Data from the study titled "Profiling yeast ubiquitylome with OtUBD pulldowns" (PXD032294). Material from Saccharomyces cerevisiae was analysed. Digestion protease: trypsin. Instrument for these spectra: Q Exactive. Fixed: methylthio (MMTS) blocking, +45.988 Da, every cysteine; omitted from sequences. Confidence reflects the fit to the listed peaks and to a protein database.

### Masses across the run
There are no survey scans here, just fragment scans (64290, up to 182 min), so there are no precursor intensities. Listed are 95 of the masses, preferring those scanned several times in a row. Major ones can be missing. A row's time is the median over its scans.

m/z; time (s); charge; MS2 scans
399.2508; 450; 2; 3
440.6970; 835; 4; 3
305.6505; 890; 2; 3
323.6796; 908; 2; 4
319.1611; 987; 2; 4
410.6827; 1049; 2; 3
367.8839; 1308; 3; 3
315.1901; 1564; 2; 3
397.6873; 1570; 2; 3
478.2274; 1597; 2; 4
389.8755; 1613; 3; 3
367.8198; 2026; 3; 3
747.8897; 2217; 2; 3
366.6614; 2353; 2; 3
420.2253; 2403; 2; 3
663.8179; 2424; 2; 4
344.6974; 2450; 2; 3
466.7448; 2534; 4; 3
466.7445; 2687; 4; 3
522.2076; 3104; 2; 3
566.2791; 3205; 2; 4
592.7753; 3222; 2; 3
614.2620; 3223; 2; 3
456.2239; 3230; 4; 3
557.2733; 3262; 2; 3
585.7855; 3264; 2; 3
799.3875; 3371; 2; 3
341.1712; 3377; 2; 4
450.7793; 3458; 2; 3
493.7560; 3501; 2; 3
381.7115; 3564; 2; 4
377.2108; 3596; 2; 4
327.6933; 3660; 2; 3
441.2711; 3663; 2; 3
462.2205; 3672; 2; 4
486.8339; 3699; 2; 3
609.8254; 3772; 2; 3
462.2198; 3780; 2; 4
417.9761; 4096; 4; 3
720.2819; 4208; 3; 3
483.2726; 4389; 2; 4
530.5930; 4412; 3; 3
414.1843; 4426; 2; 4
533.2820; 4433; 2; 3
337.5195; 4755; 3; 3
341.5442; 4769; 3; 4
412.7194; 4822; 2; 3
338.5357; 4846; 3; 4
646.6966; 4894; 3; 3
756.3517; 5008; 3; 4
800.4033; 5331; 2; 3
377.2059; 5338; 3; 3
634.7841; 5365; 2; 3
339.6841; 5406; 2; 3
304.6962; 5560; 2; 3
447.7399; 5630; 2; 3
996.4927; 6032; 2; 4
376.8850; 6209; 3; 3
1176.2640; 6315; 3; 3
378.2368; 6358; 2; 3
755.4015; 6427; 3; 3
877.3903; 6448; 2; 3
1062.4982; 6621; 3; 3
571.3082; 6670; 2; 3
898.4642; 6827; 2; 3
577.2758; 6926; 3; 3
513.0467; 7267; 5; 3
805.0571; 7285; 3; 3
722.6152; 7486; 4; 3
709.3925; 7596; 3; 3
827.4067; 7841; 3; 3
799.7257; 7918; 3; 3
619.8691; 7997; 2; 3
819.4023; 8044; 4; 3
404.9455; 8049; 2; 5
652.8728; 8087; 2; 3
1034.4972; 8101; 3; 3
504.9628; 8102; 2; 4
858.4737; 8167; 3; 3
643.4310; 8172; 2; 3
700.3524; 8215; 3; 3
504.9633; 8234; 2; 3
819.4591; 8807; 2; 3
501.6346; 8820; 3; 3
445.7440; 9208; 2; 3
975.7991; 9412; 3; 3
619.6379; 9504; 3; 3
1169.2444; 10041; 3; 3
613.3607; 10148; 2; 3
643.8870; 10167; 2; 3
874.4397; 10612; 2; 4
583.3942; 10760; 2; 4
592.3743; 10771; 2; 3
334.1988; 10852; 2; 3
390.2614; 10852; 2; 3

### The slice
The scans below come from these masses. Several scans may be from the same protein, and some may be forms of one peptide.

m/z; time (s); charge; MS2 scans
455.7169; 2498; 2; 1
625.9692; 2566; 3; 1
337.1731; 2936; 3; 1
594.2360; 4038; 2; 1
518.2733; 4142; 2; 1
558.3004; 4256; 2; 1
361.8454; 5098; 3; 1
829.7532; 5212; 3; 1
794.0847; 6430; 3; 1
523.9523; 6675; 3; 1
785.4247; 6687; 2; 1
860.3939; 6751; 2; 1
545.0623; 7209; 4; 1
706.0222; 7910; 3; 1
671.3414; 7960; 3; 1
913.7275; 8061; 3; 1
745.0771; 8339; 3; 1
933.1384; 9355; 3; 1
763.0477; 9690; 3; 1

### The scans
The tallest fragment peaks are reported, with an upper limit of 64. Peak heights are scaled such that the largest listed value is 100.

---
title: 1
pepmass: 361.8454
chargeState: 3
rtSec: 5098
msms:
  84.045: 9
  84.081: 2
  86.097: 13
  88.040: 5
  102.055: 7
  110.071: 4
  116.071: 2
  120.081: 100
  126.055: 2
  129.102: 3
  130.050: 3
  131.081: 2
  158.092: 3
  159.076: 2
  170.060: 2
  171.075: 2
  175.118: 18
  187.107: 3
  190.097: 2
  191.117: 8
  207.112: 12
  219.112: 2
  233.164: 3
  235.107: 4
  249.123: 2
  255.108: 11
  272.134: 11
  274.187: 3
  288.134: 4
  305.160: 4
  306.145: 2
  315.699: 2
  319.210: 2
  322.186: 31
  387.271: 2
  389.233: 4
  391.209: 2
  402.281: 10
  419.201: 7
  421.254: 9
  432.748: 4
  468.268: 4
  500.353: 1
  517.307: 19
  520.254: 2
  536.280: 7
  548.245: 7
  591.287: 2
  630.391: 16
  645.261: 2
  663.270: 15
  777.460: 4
Interpreted peaks: [(175.118, "y(1) +R"), (322.186, "y(2) +F"), (421.254, "y(3) +V"), (536.280, "y(4) +D"), (272.134, "b(2) +DR"), (419.201, "b(3) +F"), (548.245, "b(4) +E"), (663.270, "b(5) +D"), (158.092, "y(1)-NH3"), (305.160, "y(2)-NH3"), (255.108, "b(2)-NH3"), (645.261, "b(5)-H2O"), (88.040, "a(1)"), (391.209, "a(3)"), (84.045, "immonium E-H2O"), (102.055, "immonium E"), (120.081, "immonium F")]
Candidate sequences:
1) DRFEDVFR - almost certain
Probably co-isolated: FASFIDKVR [z=3] - b(2) 219.112, y(2) 274.187, b(3) 306.145, y(3) 402.281, y(4) 517.307, y(5) 630.391, y(6) 777.460

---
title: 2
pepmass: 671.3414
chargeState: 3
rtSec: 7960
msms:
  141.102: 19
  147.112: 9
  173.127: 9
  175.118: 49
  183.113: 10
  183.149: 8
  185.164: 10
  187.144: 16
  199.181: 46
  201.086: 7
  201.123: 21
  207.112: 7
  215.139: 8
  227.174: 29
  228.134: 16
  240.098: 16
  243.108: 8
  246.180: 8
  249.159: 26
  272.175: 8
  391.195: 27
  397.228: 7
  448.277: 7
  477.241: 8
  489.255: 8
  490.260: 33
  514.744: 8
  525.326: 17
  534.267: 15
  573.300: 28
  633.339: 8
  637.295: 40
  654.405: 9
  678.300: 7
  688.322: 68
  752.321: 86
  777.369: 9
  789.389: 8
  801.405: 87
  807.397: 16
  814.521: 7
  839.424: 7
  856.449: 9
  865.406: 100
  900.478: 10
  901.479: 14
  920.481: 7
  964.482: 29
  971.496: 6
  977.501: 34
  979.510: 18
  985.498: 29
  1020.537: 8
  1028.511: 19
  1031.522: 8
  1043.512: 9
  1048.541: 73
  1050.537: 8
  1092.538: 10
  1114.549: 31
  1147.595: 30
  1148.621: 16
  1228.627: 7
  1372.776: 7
Interpreted peaks: [(175.118, "y(1) +R"), (391.195, "y(3) +TD"), (490.260, "y(4) +V"), (637.295, "y(5) +M(ox)"), (752.321, "y(6) +D"), (865.406, "y(7) +L"), (964.482, "y(8) +V"), (1092.538, "y(10) +GA"), (534.267, "b(4)"), (633.339, "b(5) +V"), (807.397, "b(7) +SS"), (920.481, "b(8) +L"), (977.501, "b(9) +G"), (489.255, "b(9) 2+"), (1048.541, "b(10) +A"), (573.300, "y(5)-CH4SO"), (688.322, "y(6)-CH4SO"), (801.405, "y(7)-CH4SO"), (900.478, "y(8)-CH4SO"), (789.389, "b(7)-H2O"), (1031.522, "b(10)-NH3"), (1020.537, "a(10)"), (173.127, "int SL-CO"), (183.113, "int SL-H2O"), (201.123, "int SL"), (228.134, "int QV"), (243.108, "int NQ")]
Candidate sequences:
1) KYNQVSSLGAVLDM(ox)VTDR - almost certain

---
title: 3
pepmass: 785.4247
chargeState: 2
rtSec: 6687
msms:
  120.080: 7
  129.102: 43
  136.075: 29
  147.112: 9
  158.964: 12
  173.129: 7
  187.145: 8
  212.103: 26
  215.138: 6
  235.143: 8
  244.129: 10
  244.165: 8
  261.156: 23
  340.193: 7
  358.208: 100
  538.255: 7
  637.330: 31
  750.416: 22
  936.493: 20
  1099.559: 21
Interpreted peaks: [(147.112, "y(1) +K"), (261.156, "y(2) +N"), (358.208, "y(3) +P"), (637.330, "b(6)"), (750.416, "b(7) +L"), (936.493, "b(8) +W"), (1099.559, "b(9) +Y"), (129.102, "y(1)-H2O"), (244.129, "y(2)-NH3"), (173.129, "a(2)"), (244.165, "a(3)"), (212.103, "int PN"), (136.075, "immonium Y")]
Candidate sequences:
1) VTAEHVLWYIPNK - almost certain

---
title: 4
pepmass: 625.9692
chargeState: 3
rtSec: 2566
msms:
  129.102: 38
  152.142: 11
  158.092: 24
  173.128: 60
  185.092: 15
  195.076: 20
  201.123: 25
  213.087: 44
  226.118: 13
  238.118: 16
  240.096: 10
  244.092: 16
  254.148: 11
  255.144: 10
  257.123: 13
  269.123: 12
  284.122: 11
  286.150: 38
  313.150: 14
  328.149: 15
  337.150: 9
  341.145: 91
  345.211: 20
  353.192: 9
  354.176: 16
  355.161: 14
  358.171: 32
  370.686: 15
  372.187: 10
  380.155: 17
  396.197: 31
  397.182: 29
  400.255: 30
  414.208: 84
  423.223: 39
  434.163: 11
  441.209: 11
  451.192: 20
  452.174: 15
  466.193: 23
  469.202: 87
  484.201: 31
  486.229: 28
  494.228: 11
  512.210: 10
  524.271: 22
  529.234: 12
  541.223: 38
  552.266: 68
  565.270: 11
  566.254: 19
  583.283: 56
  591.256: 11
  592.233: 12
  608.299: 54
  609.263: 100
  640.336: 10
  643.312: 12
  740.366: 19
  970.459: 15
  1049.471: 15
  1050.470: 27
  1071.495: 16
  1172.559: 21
Interpreted peaks: [(345.211, "y(3) +PTK"), (640.336, "y(6) +ASH"), (970.459, "y(9) +SDQ"), (1071.495, "y(10) +T"), (1172.559, "y(11) +T"), (129.102, "y(1)-H2O"), (552.266, "y(5)-NH3"), (213.087, "b(2)-H2O"), (284.122, "b(3)-H2O"), (486.229, "b(5)-H2O")]
Candidate sequences:
1) (ac)-STATTTVTTSDQASHPTK - highly likely

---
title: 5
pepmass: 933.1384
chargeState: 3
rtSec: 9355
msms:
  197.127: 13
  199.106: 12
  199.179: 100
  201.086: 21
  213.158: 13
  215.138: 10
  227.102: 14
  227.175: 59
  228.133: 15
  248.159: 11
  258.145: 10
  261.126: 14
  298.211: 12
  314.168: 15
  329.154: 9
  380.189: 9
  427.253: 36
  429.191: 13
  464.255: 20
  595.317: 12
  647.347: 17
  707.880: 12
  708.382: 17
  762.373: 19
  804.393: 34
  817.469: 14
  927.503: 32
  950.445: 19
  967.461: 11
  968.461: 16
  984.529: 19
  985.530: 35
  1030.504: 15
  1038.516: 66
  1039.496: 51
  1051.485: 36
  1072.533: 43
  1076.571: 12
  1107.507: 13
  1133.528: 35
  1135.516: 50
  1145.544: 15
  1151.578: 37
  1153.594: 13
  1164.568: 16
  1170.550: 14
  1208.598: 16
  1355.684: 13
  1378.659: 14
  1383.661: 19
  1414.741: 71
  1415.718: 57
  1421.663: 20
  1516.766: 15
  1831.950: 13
Interpreted peaks: [(248.159, "y(2) +TK"), (817.469, "y(7)"), (1414.741, "y(12)"), (707.880, "y(12) 2+"), (329.154, "b(3) +RGD"), (804.393, "b(7)"), (967.461, "b(8) +Y"), (1038.516, "b(9) +A"), (1151.578, "b(10) +L"), (1383.661, "b(12) +MT"), (950.445, "b(8)-NH3"), (1145.544, "b(20)-NH3 2+"), (708.382, "y(12) 2+ isotope")]
Candidate sequences:
1) RGDQSFLYALMTPELEEVNLKDTK - highly likely

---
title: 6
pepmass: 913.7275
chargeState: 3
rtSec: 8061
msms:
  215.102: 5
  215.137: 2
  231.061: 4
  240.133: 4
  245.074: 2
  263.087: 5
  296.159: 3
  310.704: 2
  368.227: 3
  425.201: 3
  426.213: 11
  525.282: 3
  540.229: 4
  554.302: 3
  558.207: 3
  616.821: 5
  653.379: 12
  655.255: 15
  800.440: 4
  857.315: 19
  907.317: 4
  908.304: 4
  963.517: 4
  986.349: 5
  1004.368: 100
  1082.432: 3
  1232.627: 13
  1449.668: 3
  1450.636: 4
Interpreted peaks: [(263.087, "y(2) +DE"), (907.317, "y(8)"), (1004.368, "y(9) +P"), (215.102, "b(2) +DV"), (1082.432, "b(9)"), (1449.668, "b(13)"), (245.074, "y(2)-H2O"), (986.349, "y(9)-H2O"), (231.061, "int DD"), (240.133, "int PAA"), (296.159, "int PPT"), (368.227, "int KPAA"), (425.201, "int PPTE"), (426.213, "int PAAW"), (525.282, "int PAAWV"), (540.229, "int PPTED"), (558.207, "int PTEDD"), (655.255, "int PPTEDD")]
Candidate sequences:
1) DVANDQEYFKPAAWVPPTEDDSDE as its M+1 isotope - highly likely

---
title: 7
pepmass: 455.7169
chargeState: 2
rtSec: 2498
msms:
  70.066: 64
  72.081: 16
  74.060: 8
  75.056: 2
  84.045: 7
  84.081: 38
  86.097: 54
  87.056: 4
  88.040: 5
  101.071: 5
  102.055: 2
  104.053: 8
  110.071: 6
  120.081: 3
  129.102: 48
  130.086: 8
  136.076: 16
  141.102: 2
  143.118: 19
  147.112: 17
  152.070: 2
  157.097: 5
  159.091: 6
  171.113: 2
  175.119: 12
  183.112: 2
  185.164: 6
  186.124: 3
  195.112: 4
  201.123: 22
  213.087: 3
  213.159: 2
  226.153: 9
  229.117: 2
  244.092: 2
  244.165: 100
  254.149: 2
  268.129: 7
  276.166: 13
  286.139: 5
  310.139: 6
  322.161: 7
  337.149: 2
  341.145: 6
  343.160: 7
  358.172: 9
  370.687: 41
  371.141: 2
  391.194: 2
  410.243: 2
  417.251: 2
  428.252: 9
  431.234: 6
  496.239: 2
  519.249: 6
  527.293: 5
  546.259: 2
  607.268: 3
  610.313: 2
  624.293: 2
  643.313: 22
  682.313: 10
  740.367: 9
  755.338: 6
Interpreted peaks: [(175.119, "y(1) +R"), (276.166, "y(2) +T"), (391.194, "y(3) +D"), (519.249, "y(4) +Q"), (682.313, "y(5) +Y"), (229.117, "b(2) +DL"), (88.040, "a(1)"), (201.123, "a(2)"), (74.060, "immonium T"), (84.045, "immonium Q-NH3"), (86.097, "immonium L/I"), (101.071, "immonium Q"), (136.076, "immonium Y")]
Candidate sequences:
1) DLYQDTR - highly likely

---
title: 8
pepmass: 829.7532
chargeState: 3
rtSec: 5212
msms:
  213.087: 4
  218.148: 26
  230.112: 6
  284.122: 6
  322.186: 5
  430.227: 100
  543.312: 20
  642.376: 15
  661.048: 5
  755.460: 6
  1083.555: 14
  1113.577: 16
Interpreted peaks: [(218.148, "y(2) +AK"), (430.227, "y(4) +PD"), (543.312, "y(5) +I"), (642.376, "y(6) +V"), (755.460, "y(7) +L"), (1113.577, "y(10) +NDE"), (1083.555, "b(9)"), (213.087, "int PD"), (230.112, "int QT"), (284.122, "int PDA")]
Candidate sequences:
1) KQTQLQQNNYQNDELVIPDAK - highly likely

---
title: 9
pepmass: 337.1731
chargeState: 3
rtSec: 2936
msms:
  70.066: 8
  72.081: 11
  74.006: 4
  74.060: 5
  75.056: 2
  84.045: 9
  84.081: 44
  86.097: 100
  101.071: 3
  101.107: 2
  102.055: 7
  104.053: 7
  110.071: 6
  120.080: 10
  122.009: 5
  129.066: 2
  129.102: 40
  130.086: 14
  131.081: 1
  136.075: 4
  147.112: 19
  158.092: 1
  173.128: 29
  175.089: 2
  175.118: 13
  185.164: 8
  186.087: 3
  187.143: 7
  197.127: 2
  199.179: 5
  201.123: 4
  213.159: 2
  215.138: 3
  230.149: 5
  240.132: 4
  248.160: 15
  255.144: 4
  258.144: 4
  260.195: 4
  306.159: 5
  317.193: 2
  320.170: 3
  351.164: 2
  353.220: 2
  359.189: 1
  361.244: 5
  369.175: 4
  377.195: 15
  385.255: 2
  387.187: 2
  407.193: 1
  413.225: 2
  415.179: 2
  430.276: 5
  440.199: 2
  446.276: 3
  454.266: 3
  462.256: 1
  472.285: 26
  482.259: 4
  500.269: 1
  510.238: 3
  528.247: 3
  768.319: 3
Interpreted peaks: [(147.112, "y(1) +K"), (74.060, "y(1) 2+"), (248.160, "y(2) +T"), (361.244, "y(3) +L"), (510.238, "y(4) +C"), (768.319, "y(6) +EE"), (500.269, "b(4)"), (129.102, "y(1)-H2O"), (130.086, "y(1)-NH3"), (230.149, "y(2)-H2O"), (440.199, "y(7)-NH3 2+"), (353.220, "b(3)-H2O"), (482.259, "b(4)-H2O"), (369.175, "int KEE-H2O"), (387.187, "int KEE"), (84.045, "immonium E-H2O"), (84.081, "immonium K-NH3"), (86.097, "immonium L/I"), (101.107, "immonium K"), (102.055, "immonium E")]
Candidate sequences:
1) LKEECLTK - almost certain

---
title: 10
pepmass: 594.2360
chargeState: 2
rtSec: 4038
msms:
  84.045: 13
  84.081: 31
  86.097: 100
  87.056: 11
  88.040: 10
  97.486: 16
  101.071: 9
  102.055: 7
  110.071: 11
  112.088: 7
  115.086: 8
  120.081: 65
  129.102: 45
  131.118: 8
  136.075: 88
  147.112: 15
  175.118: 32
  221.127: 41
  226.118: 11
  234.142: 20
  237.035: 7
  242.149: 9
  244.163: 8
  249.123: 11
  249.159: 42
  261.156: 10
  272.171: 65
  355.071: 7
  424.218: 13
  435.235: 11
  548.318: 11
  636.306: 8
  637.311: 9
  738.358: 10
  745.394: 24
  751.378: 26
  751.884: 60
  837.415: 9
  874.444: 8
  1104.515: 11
Interpreted peaks: [(175.118, "y(1) +R"), (272.171, "y(2) +P"), (435.235, "y(3) +Y"), (548.318, "y(4) +L"), (745.394, "y(6)-CH4SO"), (88.040, "a(1)"), (237.035, "a(2)"), (86.097, "immonium L/I"), (87.056, "immonium N"), (112.088, "immonium R-NH3"), (136.075, "immonium Y")]
Candidate sequences:
1) DCNNM(ox)LYPR - about even

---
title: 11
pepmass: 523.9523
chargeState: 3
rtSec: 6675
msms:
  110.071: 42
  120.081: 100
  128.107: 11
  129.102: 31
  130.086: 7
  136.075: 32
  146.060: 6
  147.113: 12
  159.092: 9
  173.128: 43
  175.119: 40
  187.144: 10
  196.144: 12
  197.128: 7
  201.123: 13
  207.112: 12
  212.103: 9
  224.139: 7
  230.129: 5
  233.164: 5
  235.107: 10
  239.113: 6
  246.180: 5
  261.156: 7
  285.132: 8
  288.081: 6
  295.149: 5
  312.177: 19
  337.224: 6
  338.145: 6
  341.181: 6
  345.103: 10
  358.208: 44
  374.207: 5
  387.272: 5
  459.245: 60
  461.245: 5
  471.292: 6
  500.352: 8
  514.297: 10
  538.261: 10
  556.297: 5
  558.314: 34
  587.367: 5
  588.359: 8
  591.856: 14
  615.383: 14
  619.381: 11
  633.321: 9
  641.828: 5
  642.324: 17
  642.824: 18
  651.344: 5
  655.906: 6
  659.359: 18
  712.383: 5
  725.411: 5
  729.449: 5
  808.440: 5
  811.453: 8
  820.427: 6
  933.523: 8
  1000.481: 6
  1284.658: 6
Same neutral mass as scan 3, at another charge and at about the same time. Recurring here: scan 3's y(1), y(2) and y(3).
Interpreted peaks: [(147.113, "y(1) +K"), (261.156, "y(2) +N"), (358.208, "y(3) +P"), (471.292, "y(4) +I"), (820.427, "y(6) +WY"), (933.523, "y(7) +L"), (201.123, "b(2) +VT"), (538.261, "b(5) +AEH"), (129.102, "y(1)-H2O"), (130.086, "y(1)-NH3"), (341.181, "y(3)-NH3"), (173.128, "a(2)"), (338.145, "int AEH"), (374.207, "int YIP"), (110.071, "immonium H"), (136.075, "immonium Y"), (159.092, "immonium W")]
Candidate sequences:
1) VTAEHVLWYIPNK - almost certain

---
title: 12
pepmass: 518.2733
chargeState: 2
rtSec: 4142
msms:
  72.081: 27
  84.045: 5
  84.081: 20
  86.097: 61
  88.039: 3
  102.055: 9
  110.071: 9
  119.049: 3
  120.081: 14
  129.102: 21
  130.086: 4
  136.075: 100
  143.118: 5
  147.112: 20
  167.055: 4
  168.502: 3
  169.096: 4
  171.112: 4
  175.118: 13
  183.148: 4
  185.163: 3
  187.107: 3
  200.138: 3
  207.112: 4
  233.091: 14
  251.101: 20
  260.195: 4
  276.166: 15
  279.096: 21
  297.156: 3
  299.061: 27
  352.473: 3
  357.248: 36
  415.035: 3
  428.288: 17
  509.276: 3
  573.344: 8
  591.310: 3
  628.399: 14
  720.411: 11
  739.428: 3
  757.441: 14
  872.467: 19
Interpreted peaks: [(147.112, "y(1) +K"), (260.195, "y(2) +L"), (357.248, "y(3) +P"), (428.288, "y(4) +A"), (628.399, "y(6) +SI"), (757.441, "y(7) +E"), (872.467, "y(8) +D"), (279.096, "b(2) +YD"), (129.102, "y(1)-H2O"), (130.086, "y(1)-NH3"), (739.428, "y(7)-H2O"), (251.101, "a(2)"), (169.096, "int AP"), (84.045, "immonium E-H2O"), (84.081, "immonium K-NH3"), (86.097, "immonium L/I"), (88.039, "immonium D"), (102.055, "immonium E"), (136.075, "immonium Y")]
Candidate sequences:
1) YDESIAPLK - almost certain

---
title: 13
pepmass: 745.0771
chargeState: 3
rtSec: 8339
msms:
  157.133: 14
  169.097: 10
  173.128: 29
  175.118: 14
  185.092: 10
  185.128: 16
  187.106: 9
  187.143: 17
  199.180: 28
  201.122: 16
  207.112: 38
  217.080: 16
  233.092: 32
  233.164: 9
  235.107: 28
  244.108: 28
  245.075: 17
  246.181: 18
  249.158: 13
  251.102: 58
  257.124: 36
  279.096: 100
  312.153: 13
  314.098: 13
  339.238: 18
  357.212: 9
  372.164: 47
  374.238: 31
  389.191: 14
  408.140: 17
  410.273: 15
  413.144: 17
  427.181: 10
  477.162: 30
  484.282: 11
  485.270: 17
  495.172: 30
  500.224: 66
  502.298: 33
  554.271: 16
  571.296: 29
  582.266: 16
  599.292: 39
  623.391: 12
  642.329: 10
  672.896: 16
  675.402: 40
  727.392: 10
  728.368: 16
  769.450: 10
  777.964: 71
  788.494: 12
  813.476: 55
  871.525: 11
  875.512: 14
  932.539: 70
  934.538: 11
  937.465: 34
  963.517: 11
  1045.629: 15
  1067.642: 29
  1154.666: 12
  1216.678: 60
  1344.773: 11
Interpreted peaks: [(246.181, "y(2) +VK"), (675.402, "y(6)"), (788.494, "y(7) +L"), (875.512, "y(8) +S"), (932.539, "y(9) +G"), (1045.629, "y(10) +L"), (1216.678, "y(12) +GN"), (1344.773, "y(13) +K"), (672.896, "y(13) 2+"), (777.964, "y(15) 2+ +PL"), (813.476, "y(16) 2+ +A"), (279.096, "b(2) +YD"), (408.140, "b(3) +E"), (495.172, "b(4) +S"), (769.450, "y(15)-NH3 2+"), (477.162, "b(4)-H2O"), (642.329, "b(12)-H2O 2+"), (251.102, "a(2)"), (157.133, "int IA-CO"), (169.097, "int AP"), (173.128, "int SI-CO"), (185.128, "int IA"), (201.122, "int SI"), (217.080, "int ES"), (245.075, "int DE"), (339.238, "int PLK"), (410.273, "int APLK"), (623.391, "int PLKGNL")]
Candidate sequences:
1) YDESIAPLKGNLGSLTSQLVK - highly likely

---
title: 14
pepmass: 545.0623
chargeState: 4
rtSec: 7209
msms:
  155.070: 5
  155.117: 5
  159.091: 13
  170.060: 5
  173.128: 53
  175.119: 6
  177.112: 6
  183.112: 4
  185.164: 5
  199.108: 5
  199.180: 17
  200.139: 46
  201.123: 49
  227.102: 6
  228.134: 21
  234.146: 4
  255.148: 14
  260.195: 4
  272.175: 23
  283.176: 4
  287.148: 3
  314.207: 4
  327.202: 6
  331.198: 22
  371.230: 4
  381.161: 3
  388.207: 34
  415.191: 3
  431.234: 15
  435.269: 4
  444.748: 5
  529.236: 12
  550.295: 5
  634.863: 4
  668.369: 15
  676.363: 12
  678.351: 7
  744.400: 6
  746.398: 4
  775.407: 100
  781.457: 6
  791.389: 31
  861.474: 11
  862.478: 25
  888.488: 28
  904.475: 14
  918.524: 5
Interpreted peaks: [(234.146, "y(2) +SK"), (331.198, "y(3) +P"), (668.369, "y(6) +LSH"), (781.457, "y(7) +L"), (918.524, "y(8) +H"), (228.134, "b(2) +NL"), (327.202, "b(3) +V"), (200.139, "a(2)")]
Candidate sequences:
1) NLVPELKDHVIHLLSHPSK as its M+1 isotope - highly likely

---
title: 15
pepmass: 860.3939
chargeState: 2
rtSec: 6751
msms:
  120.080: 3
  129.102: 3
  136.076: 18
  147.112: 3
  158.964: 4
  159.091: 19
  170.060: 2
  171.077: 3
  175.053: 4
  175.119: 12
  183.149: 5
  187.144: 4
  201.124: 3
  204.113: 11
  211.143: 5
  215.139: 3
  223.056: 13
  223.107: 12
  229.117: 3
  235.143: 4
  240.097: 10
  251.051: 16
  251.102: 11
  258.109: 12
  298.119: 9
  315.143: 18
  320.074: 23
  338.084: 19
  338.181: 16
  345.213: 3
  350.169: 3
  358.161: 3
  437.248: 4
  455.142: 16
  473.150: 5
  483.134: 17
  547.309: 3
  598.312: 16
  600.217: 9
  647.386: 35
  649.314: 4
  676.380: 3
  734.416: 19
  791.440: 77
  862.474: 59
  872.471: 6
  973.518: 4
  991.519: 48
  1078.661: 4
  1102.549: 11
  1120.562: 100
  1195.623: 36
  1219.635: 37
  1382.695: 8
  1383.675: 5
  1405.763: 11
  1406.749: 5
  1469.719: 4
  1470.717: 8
Interpreted peaks: [(175.119, "y(1) +R"), (338.181, "y(2) +Y"), (437.248, "y(3) +V"), (647.386, "y(5) +PL"), (734.416, "y(6) +S"), (791.440, "y(7) +G"), (862.474, "y(8) +A"), (991.519, "y(9) +E"), (1120.562, "y(10) +E"), (1219.635, "y(11) +V"), (1382.695, "y(12) +Y"), (1469.719, "y(13) +S"), (251.051, "b(2) +TC"), (338.084, "b(3) +S"), (600.217, "b(5) +YV"), (973.518, "y(9)-H2O"), (1102.549, "y(10)-H2O"), (320.074, "b(3)-H2O"), (483.134, "b(4)-H2O"), (223.056, "a(2)"), (183.149, "int PL-CO"), (201.124, "int VE-CO"), (211.143, "int PL"), (223.107, "int SY-CO"), (229.117, "int VE"), (240.097, "int EAG-H2O"), (251.102, "int SY"), (258.109, "int EAG"), (350.169, "int SYV"), (358.161, "int VEE"), (136.076, "immonium Y")]
Candidate sequences:
1) TCSYVEEAGSPLVYR - highly likely

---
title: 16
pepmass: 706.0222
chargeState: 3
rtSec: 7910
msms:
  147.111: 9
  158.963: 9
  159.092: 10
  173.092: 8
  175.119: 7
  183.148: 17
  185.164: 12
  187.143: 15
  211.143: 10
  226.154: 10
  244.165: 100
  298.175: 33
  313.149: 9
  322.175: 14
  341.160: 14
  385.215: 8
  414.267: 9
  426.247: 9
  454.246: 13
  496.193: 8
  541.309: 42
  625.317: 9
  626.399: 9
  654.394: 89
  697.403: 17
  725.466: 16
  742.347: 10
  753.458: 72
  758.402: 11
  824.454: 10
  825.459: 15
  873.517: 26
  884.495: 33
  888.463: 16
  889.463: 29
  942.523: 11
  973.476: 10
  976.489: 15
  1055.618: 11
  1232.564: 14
Interpreted peaks: [(147.111, "y(1) +K"), (244.165, "y(2) +P"), (414.267, "y(4) +GI"), (697.403, "y(6) +PW"), (973.476, "y(8) +M(ox)E"), (1232.564, "y(11) +SGD"), (385.215, "b(3) +RLD"), (541.309, "b(5) +GV"), (654.394, "b(6) +I"), (753.458, "b(7) +V"), (884.495, "b(8) +M"), (226.154, "y(2)-H2O"), (976.489, "b(18)-H2O 2+"), (626.399, "a(6)"), (725.466, "a(7)"), (183.148, "int IP-CO"), (211.143, "int IP"), (341.160, "int PWG"), (454.246, "int PWGI"), (159.092, "immonium W")]
Candidate sequences:
1) RLDGVIVMSGDM(ox)EPWGIPK - almost certain

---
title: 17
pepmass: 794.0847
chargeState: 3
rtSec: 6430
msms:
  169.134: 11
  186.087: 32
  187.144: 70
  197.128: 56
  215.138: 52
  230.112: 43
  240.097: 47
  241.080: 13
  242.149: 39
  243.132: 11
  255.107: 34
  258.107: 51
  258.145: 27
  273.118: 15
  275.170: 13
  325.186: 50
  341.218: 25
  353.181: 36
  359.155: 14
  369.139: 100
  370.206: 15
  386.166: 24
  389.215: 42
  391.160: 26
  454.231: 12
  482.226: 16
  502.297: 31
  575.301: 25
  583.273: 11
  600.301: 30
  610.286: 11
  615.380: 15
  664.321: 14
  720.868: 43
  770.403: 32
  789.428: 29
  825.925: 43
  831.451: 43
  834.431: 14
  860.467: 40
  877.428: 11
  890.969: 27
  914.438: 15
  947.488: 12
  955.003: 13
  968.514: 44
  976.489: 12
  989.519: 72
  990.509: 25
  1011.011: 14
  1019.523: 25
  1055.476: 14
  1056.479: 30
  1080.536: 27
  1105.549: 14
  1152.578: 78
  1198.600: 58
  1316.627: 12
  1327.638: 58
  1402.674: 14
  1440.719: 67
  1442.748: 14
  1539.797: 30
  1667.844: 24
Interpreted peaks: [(275.170, "y(2) +QK"), (389.215, "y(3) +N"), (502.297, "y(4) +L"), (615.380, "y(5) +L"), (831.451, "y(7) +SE"), (968.514, "y(8) +H"), (1198.600, "y(10) +TE"), (1327.638, "y(11) +E"), (664.321, "y(11) 2+"), (1440.719, "y(12) +L"), (720.868, "y(12) 2+"), (1539.797, "y(13) +V"), (770.403, "y(13) 2+"), (1667.844, "y(14) +Q"), (834.431, "y(14) 2+"), (890.969, "y(15) 2+ +L"), (955.003, "y(16) 2+ +Q"), (1019.523, "y(17) 2+ +E"), (215.138, "b(2) +LT"), (600.301, "b(5) +QEQ"), (258.145, "y(2)-NH3"), (1080.536, "y(9)-NH3"), (825.925, "y(14)-NH3 2+"), (1011.011, "y(17)-NH3 2+"), (197.128, "b(2)-H2O"), (325.186, "b(3)-H2O"), (454.231, "b(4)-H2O"), (583.273, "b(5)-NH3"), (187.144, "a(2)"), (230.112, "int TQ"), (240.097, "int QE-H2O"), (242.149, "int QL"), (243.132, "int LE"), (258.107, "int QE"), (341.218, "int LQV"), (359.155, "int TQE"), (370.206, "int QLQ"), (386.166, "int QEQ")]
Candidate sequences:
1) LTQEQLQVLETEHSELLNQK - almost certain

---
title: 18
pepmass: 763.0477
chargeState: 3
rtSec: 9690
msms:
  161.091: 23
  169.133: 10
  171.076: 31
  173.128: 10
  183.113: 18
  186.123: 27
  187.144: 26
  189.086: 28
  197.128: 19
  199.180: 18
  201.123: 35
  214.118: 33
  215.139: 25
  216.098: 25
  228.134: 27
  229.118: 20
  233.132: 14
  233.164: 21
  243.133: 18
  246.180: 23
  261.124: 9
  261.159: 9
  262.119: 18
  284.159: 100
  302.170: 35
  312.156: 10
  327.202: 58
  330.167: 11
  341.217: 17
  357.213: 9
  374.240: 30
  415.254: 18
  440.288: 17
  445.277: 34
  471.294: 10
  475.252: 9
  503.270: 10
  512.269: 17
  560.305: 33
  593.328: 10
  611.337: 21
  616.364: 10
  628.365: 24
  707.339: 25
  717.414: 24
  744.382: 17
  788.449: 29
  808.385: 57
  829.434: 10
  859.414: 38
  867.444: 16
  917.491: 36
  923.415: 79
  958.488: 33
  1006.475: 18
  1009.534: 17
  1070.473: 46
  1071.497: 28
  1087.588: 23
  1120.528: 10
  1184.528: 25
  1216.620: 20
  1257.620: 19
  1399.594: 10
Interpreted peaks: [(246.180, "y(2) +VK"), (374.240, "y(3) +Q"), (445.277, "y(4) +A"), (560.305, "y(5) +D"), (707.339, "y(6) +M(ox)"), (808.385, "y(7) +T"), (923.415, "y(8) +D"), (1070.473, "y(9) +F"), (1184.528, "y(10) +N"), (1399.594, "y(12) +NT"), (189.086, "b(2) +ST"), (302.170, "b(3) +L"), (415.254, "b(4) +L"), (628.365, "b(6) +NV"), (357.213, "y(3)-NH3"), (859.414, "y(8)-CH4SO"), (1120.528, "y(10)-CH4SO"), (171.076, "b(2)-H2O"), (284.159, "b(3)-H2O"), (512.269, "b(5)-NH3"), (611.337, "b(6)-NH3"), (161.091, "a(2)"), (186.123, "int NV-CO"), (187.144, "int TL-CO"), (197.128, "int TL-H2O"), (214.118, "int NV"), (215.139, "int TL"), (216.098, "int NT"), (228.134, "int LN"), (233.164, "int LF-CO"), (261.159, "int LF"), (262.119, "int FN"), (327.202, "int LNV"), (341.217, "int LLN"), (440.288, "int LLNV")]
Candidate sequences:
1) STLLNVLFNTNFDTM(ox)DAQVK - almost certain

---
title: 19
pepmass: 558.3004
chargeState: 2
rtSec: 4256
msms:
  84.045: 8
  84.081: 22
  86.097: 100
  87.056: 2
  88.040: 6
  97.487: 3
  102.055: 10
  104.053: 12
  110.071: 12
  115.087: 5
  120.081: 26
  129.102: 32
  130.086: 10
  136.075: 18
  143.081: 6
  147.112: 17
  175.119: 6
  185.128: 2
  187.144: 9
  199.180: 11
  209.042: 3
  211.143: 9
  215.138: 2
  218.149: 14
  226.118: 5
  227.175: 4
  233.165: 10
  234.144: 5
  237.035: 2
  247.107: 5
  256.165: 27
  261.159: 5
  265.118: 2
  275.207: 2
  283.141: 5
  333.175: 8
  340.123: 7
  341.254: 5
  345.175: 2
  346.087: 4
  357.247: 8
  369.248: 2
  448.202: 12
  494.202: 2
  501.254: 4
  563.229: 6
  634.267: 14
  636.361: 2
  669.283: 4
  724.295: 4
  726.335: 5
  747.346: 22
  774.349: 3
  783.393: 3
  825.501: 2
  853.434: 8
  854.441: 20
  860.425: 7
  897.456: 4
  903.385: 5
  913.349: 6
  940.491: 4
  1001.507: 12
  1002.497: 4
Interpreted peaks: [(147.112, "y(1) +K"), (218.149, "y(2) +A"), (333.175, "y(3) +D"), (448.202, "y(4) +N(deam)"), (563.229, "y(5) +D"), (634.267, "y(6) +A"), (747.346, "y(7) +L"), (860.425, "y(8) +I"), (143.081, "b(2) +AA"), (256.165, "b(3) +L"), (369.248, "b(4) +I"), (129.102, "y(1)-H2O"), (130.086, "y(1)-NH3"), (115.087, "a(2)"), (341.254, "a(4)"), (185.128, "int AL"), (199.180, "int LI-CO"), (227.175, "int LI"), (346.087, "int DN(deam)D"), (84.081, "immonium K-NH3"), (86.097, "immonium L/I"), (88.040, "immonium D")]
Candidate sequences:
1) AALILADN(deam)DAK - almost certain

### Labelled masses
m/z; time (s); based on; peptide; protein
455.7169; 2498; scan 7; DLYQDTR; TMA46
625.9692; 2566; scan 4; (ac)-STATTTVTTSDQASHPTK; MAP1
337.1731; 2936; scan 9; LKEECLTK; SEY1
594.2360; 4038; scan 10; DCNNM(ox)LYPR (uncertain); RPB9, if the peptide is right
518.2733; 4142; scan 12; YDESIAPLK; SEY1
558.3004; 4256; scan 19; AALILADN(deam)DAK; PIS1
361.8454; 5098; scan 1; DRFEDVFR; SEY1
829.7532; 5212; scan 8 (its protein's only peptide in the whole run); KQTQLQQNNYQNDELVIPDAK; EDC3 (rests on one peptide)
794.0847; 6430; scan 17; LTQEQLQVLETEHSELLNQK; UFE1
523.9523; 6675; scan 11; VTAEHVLWYIPNK; PIS1
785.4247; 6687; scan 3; VTAEHVLWYIPNK; PIS1
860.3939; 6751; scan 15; TCSYVEEAGSPLVYR; RPB9
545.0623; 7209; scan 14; NLVPELKDHVIHLLSHPSK as its M+1 isotope; SEY1
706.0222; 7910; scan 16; RLDGVIVMSGDM(ox)EPWGIPK; PBR1
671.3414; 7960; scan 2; KYNQVSSLGAVLDM(ox)VTDR; PIS1
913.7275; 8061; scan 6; DVANDQEYFKPAAWVPPTEDDSDE as its M+1 isotope; DPH5
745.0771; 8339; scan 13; YDESIAPLKGNLGSLTSQLVK; SEY1
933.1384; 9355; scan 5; RGDQSFLYALMTPELEEVNLKDTK; PBR1
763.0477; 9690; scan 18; STLLNVLFNTNFDTM(ox)DAQVK; SEY1

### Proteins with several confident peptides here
- Scans 1, 9, 12, 13, 14 and 18: 6 peptides of Protein SEY1 (SEY1, Q99287). These scans cover residues 51-70, 318-346, 471-489 and 562-569 of its 776 residues.
- Scans 2, 3, 11 and 19: 3 peptides of CDP-diacylglycerol--inositol 3-phosphatidyltransferase (PIS1, P06197). These scans cover residues 10-22, 65-82 and 201-211 of its 220 residues.
- Scans 5 and 16: 2 peptides of Uncharacterized oxidoreductase YNL181W (PBR1, P53878). These scans cover residues 136-154 and 317-340 of its 407 residues.